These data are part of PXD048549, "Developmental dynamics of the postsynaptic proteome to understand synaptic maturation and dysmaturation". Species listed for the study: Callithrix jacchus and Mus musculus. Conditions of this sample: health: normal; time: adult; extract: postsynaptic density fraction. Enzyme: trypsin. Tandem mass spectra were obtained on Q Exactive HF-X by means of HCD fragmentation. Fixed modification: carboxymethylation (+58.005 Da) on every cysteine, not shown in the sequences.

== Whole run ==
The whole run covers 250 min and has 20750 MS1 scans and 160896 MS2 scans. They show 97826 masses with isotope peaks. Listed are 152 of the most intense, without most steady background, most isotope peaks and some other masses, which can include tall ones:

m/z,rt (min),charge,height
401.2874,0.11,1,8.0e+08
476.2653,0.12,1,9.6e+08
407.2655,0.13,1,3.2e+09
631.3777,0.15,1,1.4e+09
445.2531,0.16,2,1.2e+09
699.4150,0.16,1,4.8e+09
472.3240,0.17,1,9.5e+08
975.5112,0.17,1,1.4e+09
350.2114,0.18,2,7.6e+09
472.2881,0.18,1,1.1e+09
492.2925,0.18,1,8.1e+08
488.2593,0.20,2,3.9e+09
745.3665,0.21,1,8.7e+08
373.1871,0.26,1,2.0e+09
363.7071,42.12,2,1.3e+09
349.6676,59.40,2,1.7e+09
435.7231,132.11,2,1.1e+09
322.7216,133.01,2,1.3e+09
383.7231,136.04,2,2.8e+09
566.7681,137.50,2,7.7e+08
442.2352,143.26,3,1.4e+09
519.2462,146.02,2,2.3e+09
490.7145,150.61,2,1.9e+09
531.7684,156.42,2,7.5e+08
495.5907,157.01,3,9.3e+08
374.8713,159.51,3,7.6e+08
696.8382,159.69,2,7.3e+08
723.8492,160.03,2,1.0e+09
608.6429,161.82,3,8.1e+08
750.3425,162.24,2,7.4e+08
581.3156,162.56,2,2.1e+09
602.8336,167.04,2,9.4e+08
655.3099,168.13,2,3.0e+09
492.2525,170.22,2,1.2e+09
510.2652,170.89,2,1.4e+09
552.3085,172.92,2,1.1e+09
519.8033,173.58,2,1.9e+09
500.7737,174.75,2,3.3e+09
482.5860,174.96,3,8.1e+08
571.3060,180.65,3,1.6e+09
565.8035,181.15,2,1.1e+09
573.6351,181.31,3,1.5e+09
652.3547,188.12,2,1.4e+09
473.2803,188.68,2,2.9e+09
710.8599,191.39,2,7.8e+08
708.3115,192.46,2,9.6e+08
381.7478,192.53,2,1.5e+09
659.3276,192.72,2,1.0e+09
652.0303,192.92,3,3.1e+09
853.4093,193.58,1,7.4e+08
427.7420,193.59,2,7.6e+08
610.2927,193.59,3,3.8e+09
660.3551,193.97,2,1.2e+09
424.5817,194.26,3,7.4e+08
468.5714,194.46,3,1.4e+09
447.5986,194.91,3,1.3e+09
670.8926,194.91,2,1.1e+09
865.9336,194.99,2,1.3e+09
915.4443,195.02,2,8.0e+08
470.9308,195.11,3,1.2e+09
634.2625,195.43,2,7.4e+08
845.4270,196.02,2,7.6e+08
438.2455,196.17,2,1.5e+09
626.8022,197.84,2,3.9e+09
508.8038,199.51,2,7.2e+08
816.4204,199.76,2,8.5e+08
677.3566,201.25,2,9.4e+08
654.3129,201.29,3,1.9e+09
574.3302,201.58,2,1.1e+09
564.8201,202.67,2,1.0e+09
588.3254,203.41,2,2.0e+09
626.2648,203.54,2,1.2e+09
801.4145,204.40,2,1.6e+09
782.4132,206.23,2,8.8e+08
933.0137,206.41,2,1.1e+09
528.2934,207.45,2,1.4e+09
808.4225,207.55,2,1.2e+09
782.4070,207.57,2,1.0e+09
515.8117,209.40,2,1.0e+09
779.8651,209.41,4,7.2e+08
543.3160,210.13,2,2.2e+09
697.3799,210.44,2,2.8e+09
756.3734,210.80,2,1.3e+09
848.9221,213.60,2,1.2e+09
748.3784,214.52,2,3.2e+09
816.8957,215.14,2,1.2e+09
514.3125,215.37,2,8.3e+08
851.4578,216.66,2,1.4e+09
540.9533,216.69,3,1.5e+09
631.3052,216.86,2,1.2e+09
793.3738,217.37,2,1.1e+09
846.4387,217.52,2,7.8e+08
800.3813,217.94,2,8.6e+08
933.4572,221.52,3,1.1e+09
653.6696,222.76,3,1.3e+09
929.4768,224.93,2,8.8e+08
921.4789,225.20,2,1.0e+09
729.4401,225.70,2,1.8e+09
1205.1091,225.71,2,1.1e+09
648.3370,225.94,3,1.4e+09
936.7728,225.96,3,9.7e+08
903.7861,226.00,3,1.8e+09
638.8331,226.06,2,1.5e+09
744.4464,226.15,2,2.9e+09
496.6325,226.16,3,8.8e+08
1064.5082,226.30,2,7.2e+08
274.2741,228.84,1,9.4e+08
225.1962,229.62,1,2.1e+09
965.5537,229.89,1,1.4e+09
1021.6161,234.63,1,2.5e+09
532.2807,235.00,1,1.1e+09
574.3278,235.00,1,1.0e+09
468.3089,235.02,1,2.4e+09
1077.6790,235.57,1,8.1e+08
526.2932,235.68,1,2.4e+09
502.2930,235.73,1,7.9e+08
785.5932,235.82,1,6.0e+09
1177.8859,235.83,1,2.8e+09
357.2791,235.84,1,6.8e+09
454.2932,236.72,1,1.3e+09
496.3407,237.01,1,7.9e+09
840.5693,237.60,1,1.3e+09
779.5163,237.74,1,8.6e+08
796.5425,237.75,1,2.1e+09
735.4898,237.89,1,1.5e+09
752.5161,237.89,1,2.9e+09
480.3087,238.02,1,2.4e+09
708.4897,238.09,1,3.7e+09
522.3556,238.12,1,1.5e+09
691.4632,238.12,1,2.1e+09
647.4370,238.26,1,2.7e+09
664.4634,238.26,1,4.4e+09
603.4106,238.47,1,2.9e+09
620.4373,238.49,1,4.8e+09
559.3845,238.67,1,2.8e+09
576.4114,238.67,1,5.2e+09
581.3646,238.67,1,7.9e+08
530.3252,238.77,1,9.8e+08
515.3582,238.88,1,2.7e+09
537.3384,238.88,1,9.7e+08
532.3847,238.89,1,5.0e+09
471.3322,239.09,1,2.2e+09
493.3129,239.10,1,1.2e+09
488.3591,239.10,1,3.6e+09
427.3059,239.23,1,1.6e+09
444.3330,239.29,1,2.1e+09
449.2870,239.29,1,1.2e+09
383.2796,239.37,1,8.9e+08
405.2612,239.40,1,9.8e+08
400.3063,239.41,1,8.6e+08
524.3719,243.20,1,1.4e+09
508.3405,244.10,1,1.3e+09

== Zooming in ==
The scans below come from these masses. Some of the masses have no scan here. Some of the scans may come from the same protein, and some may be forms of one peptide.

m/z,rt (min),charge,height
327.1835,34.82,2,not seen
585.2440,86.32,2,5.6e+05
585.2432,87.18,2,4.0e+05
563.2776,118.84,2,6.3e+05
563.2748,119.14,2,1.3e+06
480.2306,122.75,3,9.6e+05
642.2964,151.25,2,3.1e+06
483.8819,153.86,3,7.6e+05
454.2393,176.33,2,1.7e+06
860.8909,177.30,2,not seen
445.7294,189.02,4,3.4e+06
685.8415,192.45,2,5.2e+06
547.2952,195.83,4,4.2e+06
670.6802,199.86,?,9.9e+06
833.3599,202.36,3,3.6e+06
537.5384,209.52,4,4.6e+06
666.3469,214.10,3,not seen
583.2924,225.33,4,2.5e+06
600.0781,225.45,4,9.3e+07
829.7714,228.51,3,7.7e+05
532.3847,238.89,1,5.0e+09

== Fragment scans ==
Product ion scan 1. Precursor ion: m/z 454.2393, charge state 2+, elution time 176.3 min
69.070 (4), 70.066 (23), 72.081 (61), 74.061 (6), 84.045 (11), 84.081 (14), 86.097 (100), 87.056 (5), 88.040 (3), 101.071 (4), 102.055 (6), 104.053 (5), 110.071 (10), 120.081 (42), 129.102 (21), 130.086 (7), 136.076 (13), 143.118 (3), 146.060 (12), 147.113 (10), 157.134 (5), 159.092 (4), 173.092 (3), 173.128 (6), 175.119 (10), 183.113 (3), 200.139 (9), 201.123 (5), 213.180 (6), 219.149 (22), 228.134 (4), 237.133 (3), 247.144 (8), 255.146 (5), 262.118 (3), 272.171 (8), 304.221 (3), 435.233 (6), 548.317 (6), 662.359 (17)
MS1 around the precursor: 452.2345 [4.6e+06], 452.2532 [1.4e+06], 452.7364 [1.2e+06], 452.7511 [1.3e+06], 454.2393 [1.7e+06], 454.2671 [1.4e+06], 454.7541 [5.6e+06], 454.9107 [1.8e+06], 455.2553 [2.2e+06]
Fragment ions: none
Top hit: none found

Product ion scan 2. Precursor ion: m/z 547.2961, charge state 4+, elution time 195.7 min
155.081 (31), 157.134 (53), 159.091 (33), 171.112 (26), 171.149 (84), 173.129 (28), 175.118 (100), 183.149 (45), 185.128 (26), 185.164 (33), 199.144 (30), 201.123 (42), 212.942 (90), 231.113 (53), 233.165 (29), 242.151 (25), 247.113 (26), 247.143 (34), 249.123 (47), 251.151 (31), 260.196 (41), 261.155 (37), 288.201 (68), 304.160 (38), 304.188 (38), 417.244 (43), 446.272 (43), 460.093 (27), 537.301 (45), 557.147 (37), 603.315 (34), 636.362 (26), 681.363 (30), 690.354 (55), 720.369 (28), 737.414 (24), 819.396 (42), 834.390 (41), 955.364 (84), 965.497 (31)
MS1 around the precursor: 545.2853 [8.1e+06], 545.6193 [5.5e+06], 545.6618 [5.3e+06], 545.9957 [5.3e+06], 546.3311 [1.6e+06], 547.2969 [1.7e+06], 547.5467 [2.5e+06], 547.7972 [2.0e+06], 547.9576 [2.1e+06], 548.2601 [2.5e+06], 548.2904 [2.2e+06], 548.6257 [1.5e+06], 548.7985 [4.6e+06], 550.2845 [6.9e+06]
Fragment ions:
260.20 y2 +LK
681.36 y5 +CLF
965.50 y8 +GQV
155.08 b2 +GP
Top hit: GPLHHATVLGHTGQVCLFLK
Est. probability: 60%

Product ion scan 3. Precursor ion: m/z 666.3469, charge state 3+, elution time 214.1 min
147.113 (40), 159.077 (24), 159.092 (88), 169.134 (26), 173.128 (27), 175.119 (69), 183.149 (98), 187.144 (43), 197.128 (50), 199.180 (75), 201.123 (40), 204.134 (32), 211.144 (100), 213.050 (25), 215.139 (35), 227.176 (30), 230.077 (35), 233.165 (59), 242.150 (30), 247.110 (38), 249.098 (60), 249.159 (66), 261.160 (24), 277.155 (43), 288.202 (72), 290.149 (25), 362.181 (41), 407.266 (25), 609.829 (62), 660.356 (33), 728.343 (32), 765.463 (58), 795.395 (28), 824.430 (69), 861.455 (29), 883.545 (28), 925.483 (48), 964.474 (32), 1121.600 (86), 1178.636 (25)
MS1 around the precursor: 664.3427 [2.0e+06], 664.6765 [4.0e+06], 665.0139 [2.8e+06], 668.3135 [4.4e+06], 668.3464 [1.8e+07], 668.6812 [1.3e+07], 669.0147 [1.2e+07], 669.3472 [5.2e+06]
Fragment ions:
175.12 y1 +R
227.18 b2 +IL
199.18 a2
660.36 parent-H2O^3+
159.09 imm(W)
Top hit: ILDNWITIQEM[Oxidation]LAHGAR
Est. probability: 50%
Other contenders: FQCLQGSRLVREDLFK (confidence 5%)
More than one peptide fits the precursor and some of the fragments.

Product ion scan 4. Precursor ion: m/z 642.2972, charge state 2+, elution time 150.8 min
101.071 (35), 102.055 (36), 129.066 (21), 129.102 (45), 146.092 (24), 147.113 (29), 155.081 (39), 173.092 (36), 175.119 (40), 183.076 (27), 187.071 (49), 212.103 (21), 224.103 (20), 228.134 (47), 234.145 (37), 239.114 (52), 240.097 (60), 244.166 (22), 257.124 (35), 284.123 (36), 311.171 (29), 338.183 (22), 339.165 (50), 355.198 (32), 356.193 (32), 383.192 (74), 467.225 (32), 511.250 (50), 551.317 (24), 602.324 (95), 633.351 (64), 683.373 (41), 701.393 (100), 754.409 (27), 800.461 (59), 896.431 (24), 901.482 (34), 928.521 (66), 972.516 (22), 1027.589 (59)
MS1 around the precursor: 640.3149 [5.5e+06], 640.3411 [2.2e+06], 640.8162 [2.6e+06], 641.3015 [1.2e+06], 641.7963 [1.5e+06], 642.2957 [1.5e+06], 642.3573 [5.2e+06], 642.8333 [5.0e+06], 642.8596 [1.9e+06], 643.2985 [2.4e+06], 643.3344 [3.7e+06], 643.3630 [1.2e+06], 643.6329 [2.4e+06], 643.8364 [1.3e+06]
Fragment ions:
147.11 y1 +K
234.15 y2 +S
551.32 y5 +GFL
896.43 y8 +DTE
129.10 y1-H2O
183.08 b2-H2O
240.10 b3-H2O
102.06 a1
173.09 a2
Top hit: EAGEDTEGFLSK via the M+1 peak
Est. probability: 90%

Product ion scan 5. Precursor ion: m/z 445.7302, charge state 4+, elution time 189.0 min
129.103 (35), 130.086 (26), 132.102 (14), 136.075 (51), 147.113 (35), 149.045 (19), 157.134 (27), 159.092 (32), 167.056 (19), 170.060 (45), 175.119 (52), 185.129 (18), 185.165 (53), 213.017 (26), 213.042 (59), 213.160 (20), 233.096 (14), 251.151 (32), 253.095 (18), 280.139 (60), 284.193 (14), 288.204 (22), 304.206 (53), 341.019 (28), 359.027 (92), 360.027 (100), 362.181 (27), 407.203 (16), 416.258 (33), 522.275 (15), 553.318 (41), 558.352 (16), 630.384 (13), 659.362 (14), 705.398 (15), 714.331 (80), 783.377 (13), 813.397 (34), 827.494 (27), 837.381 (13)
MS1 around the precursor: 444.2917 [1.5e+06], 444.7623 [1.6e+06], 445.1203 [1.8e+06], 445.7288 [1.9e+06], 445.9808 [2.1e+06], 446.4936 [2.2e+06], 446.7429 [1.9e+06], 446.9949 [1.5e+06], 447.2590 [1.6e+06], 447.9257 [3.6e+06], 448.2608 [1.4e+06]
Fragment ions:
175.12 y1 +R
288.20 y2 +I
416.26 y3 +Q
553.32 y4 +H
714.33 y5 +C
813.40 y6 +V
407.20 y6^2+
280.14 b3 +AAH
783.38 b7
522.28 b5-H2O
837.38 b8-NH3
Top hit: AAHIFNEALVCHQIR
Est. probability: 99%

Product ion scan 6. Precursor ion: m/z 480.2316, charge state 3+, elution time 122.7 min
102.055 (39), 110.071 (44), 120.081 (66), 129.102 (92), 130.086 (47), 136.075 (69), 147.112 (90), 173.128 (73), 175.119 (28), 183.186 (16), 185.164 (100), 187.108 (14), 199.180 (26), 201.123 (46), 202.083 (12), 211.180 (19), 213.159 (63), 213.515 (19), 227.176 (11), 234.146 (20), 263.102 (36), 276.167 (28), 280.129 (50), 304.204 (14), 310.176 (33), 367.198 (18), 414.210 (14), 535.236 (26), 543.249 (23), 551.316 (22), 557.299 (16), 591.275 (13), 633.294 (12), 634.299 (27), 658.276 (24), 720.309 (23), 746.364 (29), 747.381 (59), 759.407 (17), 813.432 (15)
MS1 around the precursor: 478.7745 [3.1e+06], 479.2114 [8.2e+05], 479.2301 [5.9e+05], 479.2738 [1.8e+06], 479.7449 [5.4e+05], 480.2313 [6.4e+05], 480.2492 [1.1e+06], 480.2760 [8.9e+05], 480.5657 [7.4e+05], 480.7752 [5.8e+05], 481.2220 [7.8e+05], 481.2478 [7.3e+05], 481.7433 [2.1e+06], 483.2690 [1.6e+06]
Fragment ions:
147.11 y1 +K
234.15 y2 +S
551.32 y5 +GFL
276.17 y5^2+
414.21 b4
543.25 b5 +E
658.28 b6 +D
129.10 y1-H2O
130.09 y1-NH3
102.06 imm(E)
120.08 imm(F)
Top hit: REAGEDTEGFLSK
Est. probability: 99%
Apparently also in the isolation window: VLLVSEDGK/2 at m/z 480.28, with b2 213.16, y5 535.24, y6 634.30, y7 747.38, b8 813.43

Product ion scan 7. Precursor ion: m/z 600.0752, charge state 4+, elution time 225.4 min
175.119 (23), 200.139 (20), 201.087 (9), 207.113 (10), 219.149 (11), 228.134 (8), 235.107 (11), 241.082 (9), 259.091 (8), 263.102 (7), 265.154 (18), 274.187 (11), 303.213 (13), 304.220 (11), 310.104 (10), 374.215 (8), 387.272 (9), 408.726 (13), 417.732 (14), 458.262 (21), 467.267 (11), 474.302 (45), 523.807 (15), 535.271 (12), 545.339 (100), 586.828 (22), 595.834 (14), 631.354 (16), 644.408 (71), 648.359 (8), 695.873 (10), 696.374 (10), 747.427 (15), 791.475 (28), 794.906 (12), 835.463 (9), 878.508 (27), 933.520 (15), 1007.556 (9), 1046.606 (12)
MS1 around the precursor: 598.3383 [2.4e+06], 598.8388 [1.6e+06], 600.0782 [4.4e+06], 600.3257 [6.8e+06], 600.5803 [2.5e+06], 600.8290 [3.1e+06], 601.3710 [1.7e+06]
Fragment ions:
417.73 y8^2+
933.52 y9 +V
467.27 y9^2+
1046.61 y10 +L
523.81 y10^2+
263.10 b2 +DF
1007.56 b19-H2O^2+
235.11 a2
Top hit: DFLLKEYGGLDVLVNNAGIAFK via the M+1 peak
Est. probability: 50%

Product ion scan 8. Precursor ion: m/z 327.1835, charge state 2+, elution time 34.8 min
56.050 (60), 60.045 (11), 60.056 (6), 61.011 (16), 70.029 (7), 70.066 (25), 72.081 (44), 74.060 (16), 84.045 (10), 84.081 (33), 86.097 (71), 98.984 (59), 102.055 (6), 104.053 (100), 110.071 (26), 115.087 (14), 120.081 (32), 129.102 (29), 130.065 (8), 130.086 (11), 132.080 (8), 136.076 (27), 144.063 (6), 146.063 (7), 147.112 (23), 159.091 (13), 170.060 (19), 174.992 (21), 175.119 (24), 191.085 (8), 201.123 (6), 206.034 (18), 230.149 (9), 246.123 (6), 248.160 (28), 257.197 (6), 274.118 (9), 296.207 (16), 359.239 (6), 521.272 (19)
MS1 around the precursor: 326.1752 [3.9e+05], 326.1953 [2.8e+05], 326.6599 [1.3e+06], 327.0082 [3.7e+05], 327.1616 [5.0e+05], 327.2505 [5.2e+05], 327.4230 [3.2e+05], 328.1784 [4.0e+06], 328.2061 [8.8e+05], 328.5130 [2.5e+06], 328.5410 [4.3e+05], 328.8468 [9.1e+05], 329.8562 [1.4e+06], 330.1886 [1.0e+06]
Fragment ions: none
Top hit: unassigned

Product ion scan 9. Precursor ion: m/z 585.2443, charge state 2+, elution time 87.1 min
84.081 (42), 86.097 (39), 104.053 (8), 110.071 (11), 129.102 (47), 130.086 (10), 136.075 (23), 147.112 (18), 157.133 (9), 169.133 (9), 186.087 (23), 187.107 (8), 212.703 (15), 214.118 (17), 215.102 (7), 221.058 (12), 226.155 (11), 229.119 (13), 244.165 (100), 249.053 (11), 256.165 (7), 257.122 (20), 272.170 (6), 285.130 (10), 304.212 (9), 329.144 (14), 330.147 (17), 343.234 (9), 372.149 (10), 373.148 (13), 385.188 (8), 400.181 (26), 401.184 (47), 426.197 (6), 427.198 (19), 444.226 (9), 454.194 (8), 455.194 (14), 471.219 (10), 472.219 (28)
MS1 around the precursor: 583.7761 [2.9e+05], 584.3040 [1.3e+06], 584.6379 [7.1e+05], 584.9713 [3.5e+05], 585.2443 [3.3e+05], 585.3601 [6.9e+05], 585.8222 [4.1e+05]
Fragment ions:
147.11 y1 +K
249.05 b2 +SC
129.10 y1-H2O
130.09 y1-NH3
330.15 y6-H2O^2+
221.06 a2
84.08 imm(K-NH3)
86.10 imm(L/I)
104.05 imm(M)
Top hit: SCMLQADSEK
Est. probability: 60%

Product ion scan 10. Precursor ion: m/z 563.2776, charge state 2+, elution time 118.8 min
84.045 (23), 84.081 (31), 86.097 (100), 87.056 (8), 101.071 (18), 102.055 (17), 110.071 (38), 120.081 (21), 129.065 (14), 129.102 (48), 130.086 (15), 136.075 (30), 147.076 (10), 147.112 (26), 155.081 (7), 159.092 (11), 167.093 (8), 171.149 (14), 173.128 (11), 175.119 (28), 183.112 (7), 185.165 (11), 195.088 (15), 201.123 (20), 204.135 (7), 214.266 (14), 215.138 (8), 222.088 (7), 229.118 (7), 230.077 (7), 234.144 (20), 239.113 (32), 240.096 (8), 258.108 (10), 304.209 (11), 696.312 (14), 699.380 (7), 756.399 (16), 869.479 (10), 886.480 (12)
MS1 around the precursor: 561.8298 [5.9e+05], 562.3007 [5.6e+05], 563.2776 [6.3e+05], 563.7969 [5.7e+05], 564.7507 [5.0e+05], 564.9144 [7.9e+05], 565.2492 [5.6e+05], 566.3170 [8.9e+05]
Fragment ions:
147.11 y1 +K
234.14 y2 +S
129.10 y1-H2O
130.09 y1-NH3
101.07 a1
84.05 imm(Q-NH3)
84.08 imm(K-NH3)
86.10 imm(L/I)
120.08 imm(F)
Top hit: QDSSVFIDSK
Est. probability: 60%

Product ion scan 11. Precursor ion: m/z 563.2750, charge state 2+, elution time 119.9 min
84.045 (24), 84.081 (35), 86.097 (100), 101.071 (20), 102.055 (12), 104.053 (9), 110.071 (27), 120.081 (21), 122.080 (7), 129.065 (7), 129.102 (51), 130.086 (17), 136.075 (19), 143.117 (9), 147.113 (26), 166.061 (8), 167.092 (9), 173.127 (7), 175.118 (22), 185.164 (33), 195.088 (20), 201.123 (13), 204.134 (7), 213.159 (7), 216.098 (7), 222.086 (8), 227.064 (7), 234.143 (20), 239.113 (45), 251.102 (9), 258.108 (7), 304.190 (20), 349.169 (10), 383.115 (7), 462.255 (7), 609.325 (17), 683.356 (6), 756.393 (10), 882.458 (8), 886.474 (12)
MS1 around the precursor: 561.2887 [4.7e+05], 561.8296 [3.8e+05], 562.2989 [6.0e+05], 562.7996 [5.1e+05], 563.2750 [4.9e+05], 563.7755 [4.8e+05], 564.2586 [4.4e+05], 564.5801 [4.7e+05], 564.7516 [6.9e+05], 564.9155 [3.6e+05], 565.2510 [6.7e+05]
Fragment ions:
147.11 y1 +K
234.14 y2 +S
349.17 y3 +D
462.26 y4 +I
609.33 y5 +F
882.46 y8 +SSV
129.10 y1-H2O
130.09 y1-NH3
227.06 b2-NH3
101.07 a1
216.10 a2
84.05 imm(Q-NH3)
84.08 imm(K-NH3)
86.10 imm(L/I)
120.08 imm(F)
Top hit: QDSSVFIDSK
Est. probability: 99%

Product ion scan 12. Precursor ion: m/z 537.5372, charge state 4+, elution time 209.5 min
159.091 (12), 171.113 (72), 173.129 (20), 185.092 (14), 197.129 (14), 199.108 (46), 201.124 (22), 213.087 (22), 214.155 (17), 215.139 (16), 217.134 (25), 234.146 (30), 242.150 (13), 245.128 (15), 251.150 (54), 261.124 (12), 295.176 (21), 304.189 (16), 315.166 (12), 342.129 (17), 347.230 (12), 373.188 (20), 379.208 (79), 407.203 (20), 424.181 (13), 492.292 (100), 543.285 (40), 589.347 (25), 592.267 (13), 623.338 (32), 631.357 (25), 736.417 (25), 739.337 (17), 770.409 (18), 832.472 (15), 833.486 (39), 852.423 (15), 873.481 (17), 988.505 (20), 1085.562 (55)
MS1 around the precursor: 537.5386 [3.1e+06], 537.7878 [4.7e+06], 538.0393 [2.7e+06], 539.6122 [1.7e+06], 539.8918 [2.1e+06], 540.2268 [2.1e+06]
Fragment ions:
234.15 y2 +SK
347.23 y3 +L
631.36 y5 +HF
873.48 y7 +EL
988.51 y8 +D
1085.56 y9 +P
543.29 y9^2+
251.15 b2 +LH
379.21 b3 +Q
492.29 b4 +L
589.35 b5 +P
295.18 b5^2+
736.42 b6 +F
171.11 int PT-CO
173.13 int LS-CO
185.09 int PD-CO
199.11 int PT
201.12 int LS
213.09 int PD
214.16 int QL-CO
217.13 int PF-CO
242.15 int QL
245.13 int PF
342.13 int PDE
373.19 int PFQ
739.34 int PDELHF
Top hit: LHQLPFQPTPDELHFLSK
Est. probability: 99%

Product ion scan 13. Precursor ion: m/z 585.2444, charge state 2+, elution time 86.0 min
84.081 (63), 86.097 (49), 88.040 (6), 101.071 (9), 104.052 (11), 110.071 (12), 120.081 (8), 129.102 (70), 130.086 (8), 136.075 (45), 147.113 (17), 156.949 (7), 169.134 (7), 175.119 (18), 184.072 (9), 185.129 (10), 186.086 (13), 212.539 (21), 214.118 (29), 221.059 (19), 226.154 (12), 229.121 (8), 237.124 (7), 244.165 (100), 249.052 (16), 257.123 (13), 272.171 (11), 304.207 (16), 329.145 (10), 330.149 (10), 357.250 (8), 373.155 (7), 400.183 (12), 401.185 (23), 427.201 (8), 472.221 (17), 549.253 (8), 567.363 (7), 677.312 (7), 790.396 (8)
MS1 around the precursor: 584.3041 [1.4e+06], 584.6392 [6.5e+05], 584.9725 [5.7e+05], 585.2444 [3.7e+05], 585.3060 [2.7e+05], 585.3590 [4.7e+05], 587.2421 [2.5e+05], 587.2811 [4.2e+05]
Fragment ions:
147.11 y1 +K
549.25 y5
677.31 y6 +Q
790.40 y7 +L
249.05 b2 +SC
129.10 y1-H2O
130.09 y1-NH3
221.06 a2
84.08 imm(K-NH3)
86.10 imm(L/I)
88.04 imm(D)
101.07 imm(Q)
104.05 imm(M)
Top hit: SCMLQADSEK
Est. probability: 99%

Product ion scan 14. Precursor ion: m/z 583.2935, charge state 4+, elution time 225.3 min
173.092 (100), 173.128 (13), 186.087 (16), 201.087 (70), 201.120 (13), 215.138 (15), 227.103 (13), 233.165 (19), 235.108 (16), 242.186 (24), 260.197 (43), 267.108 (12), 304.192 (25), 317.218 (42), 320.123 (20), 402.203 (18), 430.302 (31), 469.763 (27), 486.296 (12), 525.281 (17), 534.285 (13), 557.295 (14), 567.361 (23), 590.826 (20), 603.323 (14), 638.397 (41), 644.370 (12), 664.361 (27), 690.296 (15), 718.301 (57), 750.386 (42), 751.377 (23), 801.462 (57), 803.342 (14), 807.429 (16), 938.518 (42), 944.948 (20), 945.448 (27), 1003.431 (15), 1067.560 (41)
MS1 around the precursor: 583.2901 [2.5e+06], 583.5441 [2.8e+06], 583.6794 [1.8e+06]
Fragment ions:
260.20 y2 +LK
317.22 y3 +G
430.30 y4 +L
567.36 y5 +H
638.40 y6 +A
801.46 y7 +Y
938.52 y8 +H
469.76 y8^2+
1067.56 y9 +E
534.29 y9^2+
590.83 y10^2+ +I
664.36 y11^2+ +F
750.39 y13^2+ +GD
944.95 y16^2+ +DCL
201.09 b2 +AE
557.30 b5 +LKD
718.30 b6 +C
1003.43 b9 +LGD
242.19 y2-H2O
525.28 y9-H2O^2+
173.09 a2
235.11 int YA
267.11 int EH
320.12 int GDF
945.45 y16^2+ 13C
Top hit: AELKDCLGDFIEHYAHLGLK
Est. probability: 99%

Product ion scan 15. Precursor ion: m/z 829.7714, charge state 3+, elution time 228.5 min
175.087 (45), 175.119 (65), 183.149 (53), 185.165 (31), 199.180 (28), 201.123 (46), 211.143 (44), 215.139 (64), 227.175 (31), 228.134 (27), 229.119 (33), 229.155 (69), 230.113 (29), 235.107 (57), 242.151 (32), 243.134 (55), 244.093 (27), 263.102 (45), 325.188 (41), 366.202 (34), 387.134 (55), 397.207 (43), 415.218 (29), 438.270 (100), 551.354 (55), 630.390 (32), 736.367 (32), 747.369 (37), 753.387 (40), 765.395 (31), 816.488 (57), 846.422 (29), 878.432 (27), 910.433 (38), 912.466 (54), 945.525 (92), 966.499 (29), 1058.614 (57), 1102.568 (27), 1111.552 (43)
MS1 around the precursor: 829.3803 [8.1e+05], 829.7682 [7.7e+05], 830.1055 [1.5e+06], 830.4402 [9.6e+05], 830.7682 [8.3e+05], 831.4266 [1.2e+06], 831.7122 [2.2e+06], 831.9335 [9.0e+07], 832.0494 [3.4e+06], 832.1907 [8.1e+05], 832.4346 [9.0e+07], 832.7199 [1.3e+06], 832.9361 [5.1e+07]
Fragment ions:
630.39 y5
816.49 y7 +SV
945.53 y8 +E
1058.61 y9 +L
243.13 b2 +EI
415.22 b4 +TA
397.21 b4-H2O
912.47 b9-H2O
215.14 a2
387.13 int PCQ
Top hit: EITAIESSVPCQLLESVLQELK
Est. probability: 90%

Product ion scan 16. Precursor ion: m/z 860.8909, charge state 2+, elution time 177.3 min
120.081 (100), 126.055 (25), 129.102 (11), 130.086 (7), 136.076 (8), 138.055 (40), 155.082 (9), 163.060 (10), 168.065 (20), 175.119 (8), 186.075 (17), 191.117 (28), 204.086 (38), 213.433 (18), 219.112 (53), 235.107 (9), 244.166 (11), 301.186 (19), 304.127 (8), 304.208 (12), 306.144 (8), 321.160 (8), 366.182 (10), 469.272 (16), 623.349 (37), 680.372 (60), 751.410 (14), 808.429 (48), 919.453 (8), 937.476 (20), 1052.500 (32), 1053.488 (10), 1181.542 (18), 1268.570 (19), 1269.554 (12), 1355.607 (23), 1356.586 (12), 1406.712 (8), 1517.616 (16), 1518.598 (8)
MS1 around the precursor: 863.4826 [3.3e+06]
Fragment ions:
244.17 y2 +PK
301.19 y3 +G
469.27 y5 +PA
623.35 y7 +PG
680.37 y8 +G
751.41 y9 +A
808.43 y10 +G
937.48 y11 +E
1052.50 y12 +D
1181.54 y13 +E
1268.57 y14 +S
1355.61 y15 +S
219.11 b2 +FA
366.18 b3 +F
129.10 y1-H2O
130.09 y1-NH3
919.45 y11-H2O
191.12 a2
155.08 int GP
235.11 int FS
306.14 int AFS
120.08 imm(F)
Top hit: FAFSSEDEGAGPGPAGPK
Est. probability: 99%

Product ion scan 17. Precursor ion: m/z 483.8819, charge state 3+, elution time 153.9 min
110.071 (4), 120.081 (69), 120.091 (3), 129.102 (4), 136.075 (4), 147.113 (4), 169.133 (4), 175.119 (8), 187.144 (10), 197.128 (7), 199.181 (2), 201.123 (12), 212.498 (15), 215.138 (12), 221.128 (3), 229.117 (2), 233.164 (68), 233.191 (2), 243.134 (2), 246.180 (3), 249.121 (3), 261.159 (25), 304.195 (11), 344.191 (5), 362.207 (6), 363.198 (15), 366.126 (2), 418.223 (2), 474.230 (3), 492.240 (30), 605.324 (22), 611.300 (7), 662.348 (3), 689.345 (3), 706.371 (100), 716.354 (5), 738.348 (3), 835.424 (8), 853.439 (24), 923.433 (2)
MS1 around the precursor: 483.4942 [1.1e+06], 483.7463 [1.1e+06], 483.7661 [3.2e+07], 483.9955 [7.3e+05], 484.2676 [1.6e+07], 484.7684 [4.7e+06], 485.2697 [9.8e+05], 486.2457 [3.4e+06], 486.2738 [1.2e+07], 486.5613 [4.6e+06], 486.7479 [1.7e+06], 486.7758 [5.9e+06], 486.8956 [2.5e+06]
Fragment ions: none
Top hit: none found

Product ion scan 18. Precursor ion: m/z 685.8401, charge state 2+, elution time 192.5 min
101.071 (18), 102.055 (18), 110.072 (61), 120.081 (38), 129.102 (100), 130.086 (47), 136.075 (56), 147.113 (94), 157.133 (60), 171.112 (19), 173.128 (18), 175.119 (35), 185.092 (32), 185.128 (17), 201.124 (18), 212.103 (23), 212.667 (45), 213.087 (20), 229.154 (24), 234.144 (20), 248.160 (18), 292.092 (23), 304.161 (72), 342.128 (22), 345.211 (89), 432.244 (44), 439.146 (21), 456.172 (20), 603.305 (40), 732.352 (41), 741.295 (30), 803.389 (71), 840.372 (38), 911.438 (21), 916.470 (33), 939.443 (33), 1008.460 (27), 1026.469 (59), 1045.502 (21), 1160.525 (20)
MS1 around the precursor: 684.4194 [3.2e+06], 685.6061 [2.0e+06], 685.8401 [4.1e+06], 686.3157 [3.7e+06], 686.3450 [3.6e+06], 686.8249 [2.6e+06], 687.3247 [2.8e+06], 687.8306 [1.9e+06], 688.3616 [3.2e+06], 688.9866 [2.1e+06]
Fragment ions:
147.11 y1 +K
248.16 y2 +T
345.21 y3 +P
432.24 y4 +S
741.30 b5
840.37 b6 +V
939.44 b7 +V
1026.47 b8 +S
129.10 y1-H2O
130.09 y1-NH3
1008.46 b8-H2O
911.44 a7
102.06 imm(E)
120.08 imm(F)
Top hit: RFCFEVVSPTK
Est. probability: 99%

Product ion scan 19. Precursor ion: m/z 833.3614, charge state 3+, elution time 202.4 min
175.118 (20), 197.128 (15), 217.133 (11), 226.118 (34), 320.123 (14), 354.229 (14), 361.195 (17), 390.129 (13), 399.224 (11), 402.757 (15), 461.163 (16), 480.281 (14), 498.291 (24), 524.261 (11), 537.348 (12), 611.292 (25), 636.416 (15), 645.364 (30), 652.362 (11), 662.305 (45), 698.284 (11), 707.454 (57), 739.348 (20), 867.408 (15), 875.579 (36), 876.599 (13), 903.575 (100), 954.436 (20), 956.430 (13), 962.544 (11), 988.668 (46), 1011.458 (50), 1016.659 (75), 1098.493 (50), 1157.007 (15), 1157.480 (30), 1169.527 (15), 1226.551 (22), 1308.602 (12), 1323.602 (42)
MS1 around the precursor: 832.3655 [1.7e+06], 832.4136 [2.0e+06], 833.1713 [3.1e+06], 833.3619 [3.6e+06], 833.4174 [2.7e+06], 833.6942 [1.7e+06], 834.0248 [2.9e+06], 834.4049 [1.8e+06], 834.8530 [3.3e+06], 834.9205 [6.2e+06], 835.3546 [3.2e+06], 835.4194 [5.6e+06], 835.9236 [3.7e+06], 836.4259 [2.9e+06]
Fragment ions:
175.12 y1 +R
361.20 y2 +W
524.26 y3 +Y
611.29 y4 +S
739.35 y5 +Q
867.41 y6 +Q
954.44 y7 +S
1011.46 y8 +G
1098.49 y9 +S
1169.53 y10 +A
1226.55 y11 +G
1323.60 y12 +P
662.31 y12^2+
390.13 b3-NH3
461.16 b4-NH3
226.12 int PGA
320.12 int GFD
Top hit: QYDAYGSAGFDPGASGSQQSYWR
Est. probability: 99%

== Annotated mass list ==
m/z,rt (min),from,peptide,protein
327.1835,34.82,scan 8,unassigned,-
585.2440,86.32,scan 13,SCMLQADSEK,ACAP2
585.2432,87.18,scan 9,SCMLQADSEK (uncertain),"ACAP2, if the peptide is right"
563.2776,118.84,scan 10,QDSSVFIDSK (uncertain),"ACAP2, if the peptide is right"
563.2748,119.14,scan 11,QDSSVFIDSK,ACAP2
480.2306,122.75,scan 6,REAGEDTEGFLSK,DNAJA3
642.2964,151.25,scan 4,EAGEDTEGFLSK via the M+1 peak,DNAJA3
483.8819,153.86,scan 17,unassigned,-
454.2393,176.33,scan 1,unassigned,-
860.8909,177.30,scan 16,FAFSSEDEGAGPGPAGPK,MAST3
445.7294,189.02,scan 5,AAHIFNEALVCHQIR,MYO1B
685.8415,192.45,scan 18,RFCFEVVSPTK,ACAP2
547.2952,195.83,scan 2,GPLHHATVLGHTGQVCLFLK (uncertain),"ACAP2, if the peptide is right"
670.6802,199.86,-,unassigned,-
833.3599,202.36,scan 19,QYDAYGSAGFDPGASGSQQSYWR,DNAJA3
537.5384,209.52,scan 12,LHQLPFQPTPDELHFLSK,MAST3
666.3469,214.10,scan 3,ILDNWITIQEM[Oxidation]LAHGAR (only a guess),"Pdzd4, if the peptide is right"
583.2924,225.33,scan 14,AELKDCLGDFIEHYAHLGLK,Purg
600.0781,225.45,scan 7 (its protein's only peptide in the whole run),DFLLKEYGGLDVLVNNAGIAFK via the M+1 peak (uncertain),"Cbr1, if the peptide is right (rests on one peptide)"
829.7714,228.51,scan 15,EITAIESSVPCQLLESVLQELK,NUP155
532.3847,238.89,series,"probably a PEG-type polymer or detergent, one of a series with steps of C2H4O",-

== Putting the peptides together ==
- Scans 4, 6 and 19: 3 peptides of DnaJ homolog subfamily A member 3, mitochondrial (DNAJA3, U3BCF2). These scans cover residues 153-175 and 461-473 of its 480 residues.
- Scans 11, 13 and 18: 3 peptides of Arf-GAP with coiled-coil, ANK repeat and PH domain-containing protein (ACAP2, U3EH89). These scans cover residues 331-351 and 597-606 of its 782 residues. Scans 2, 9 and 10 may belong here too.
- Scans 12 and 16: 2 peptides of non-specific serine/threonine protein kinase (MAST3, F6ZVI2). These scans cover residues 113-130 and 789-806 of its 1300 residues.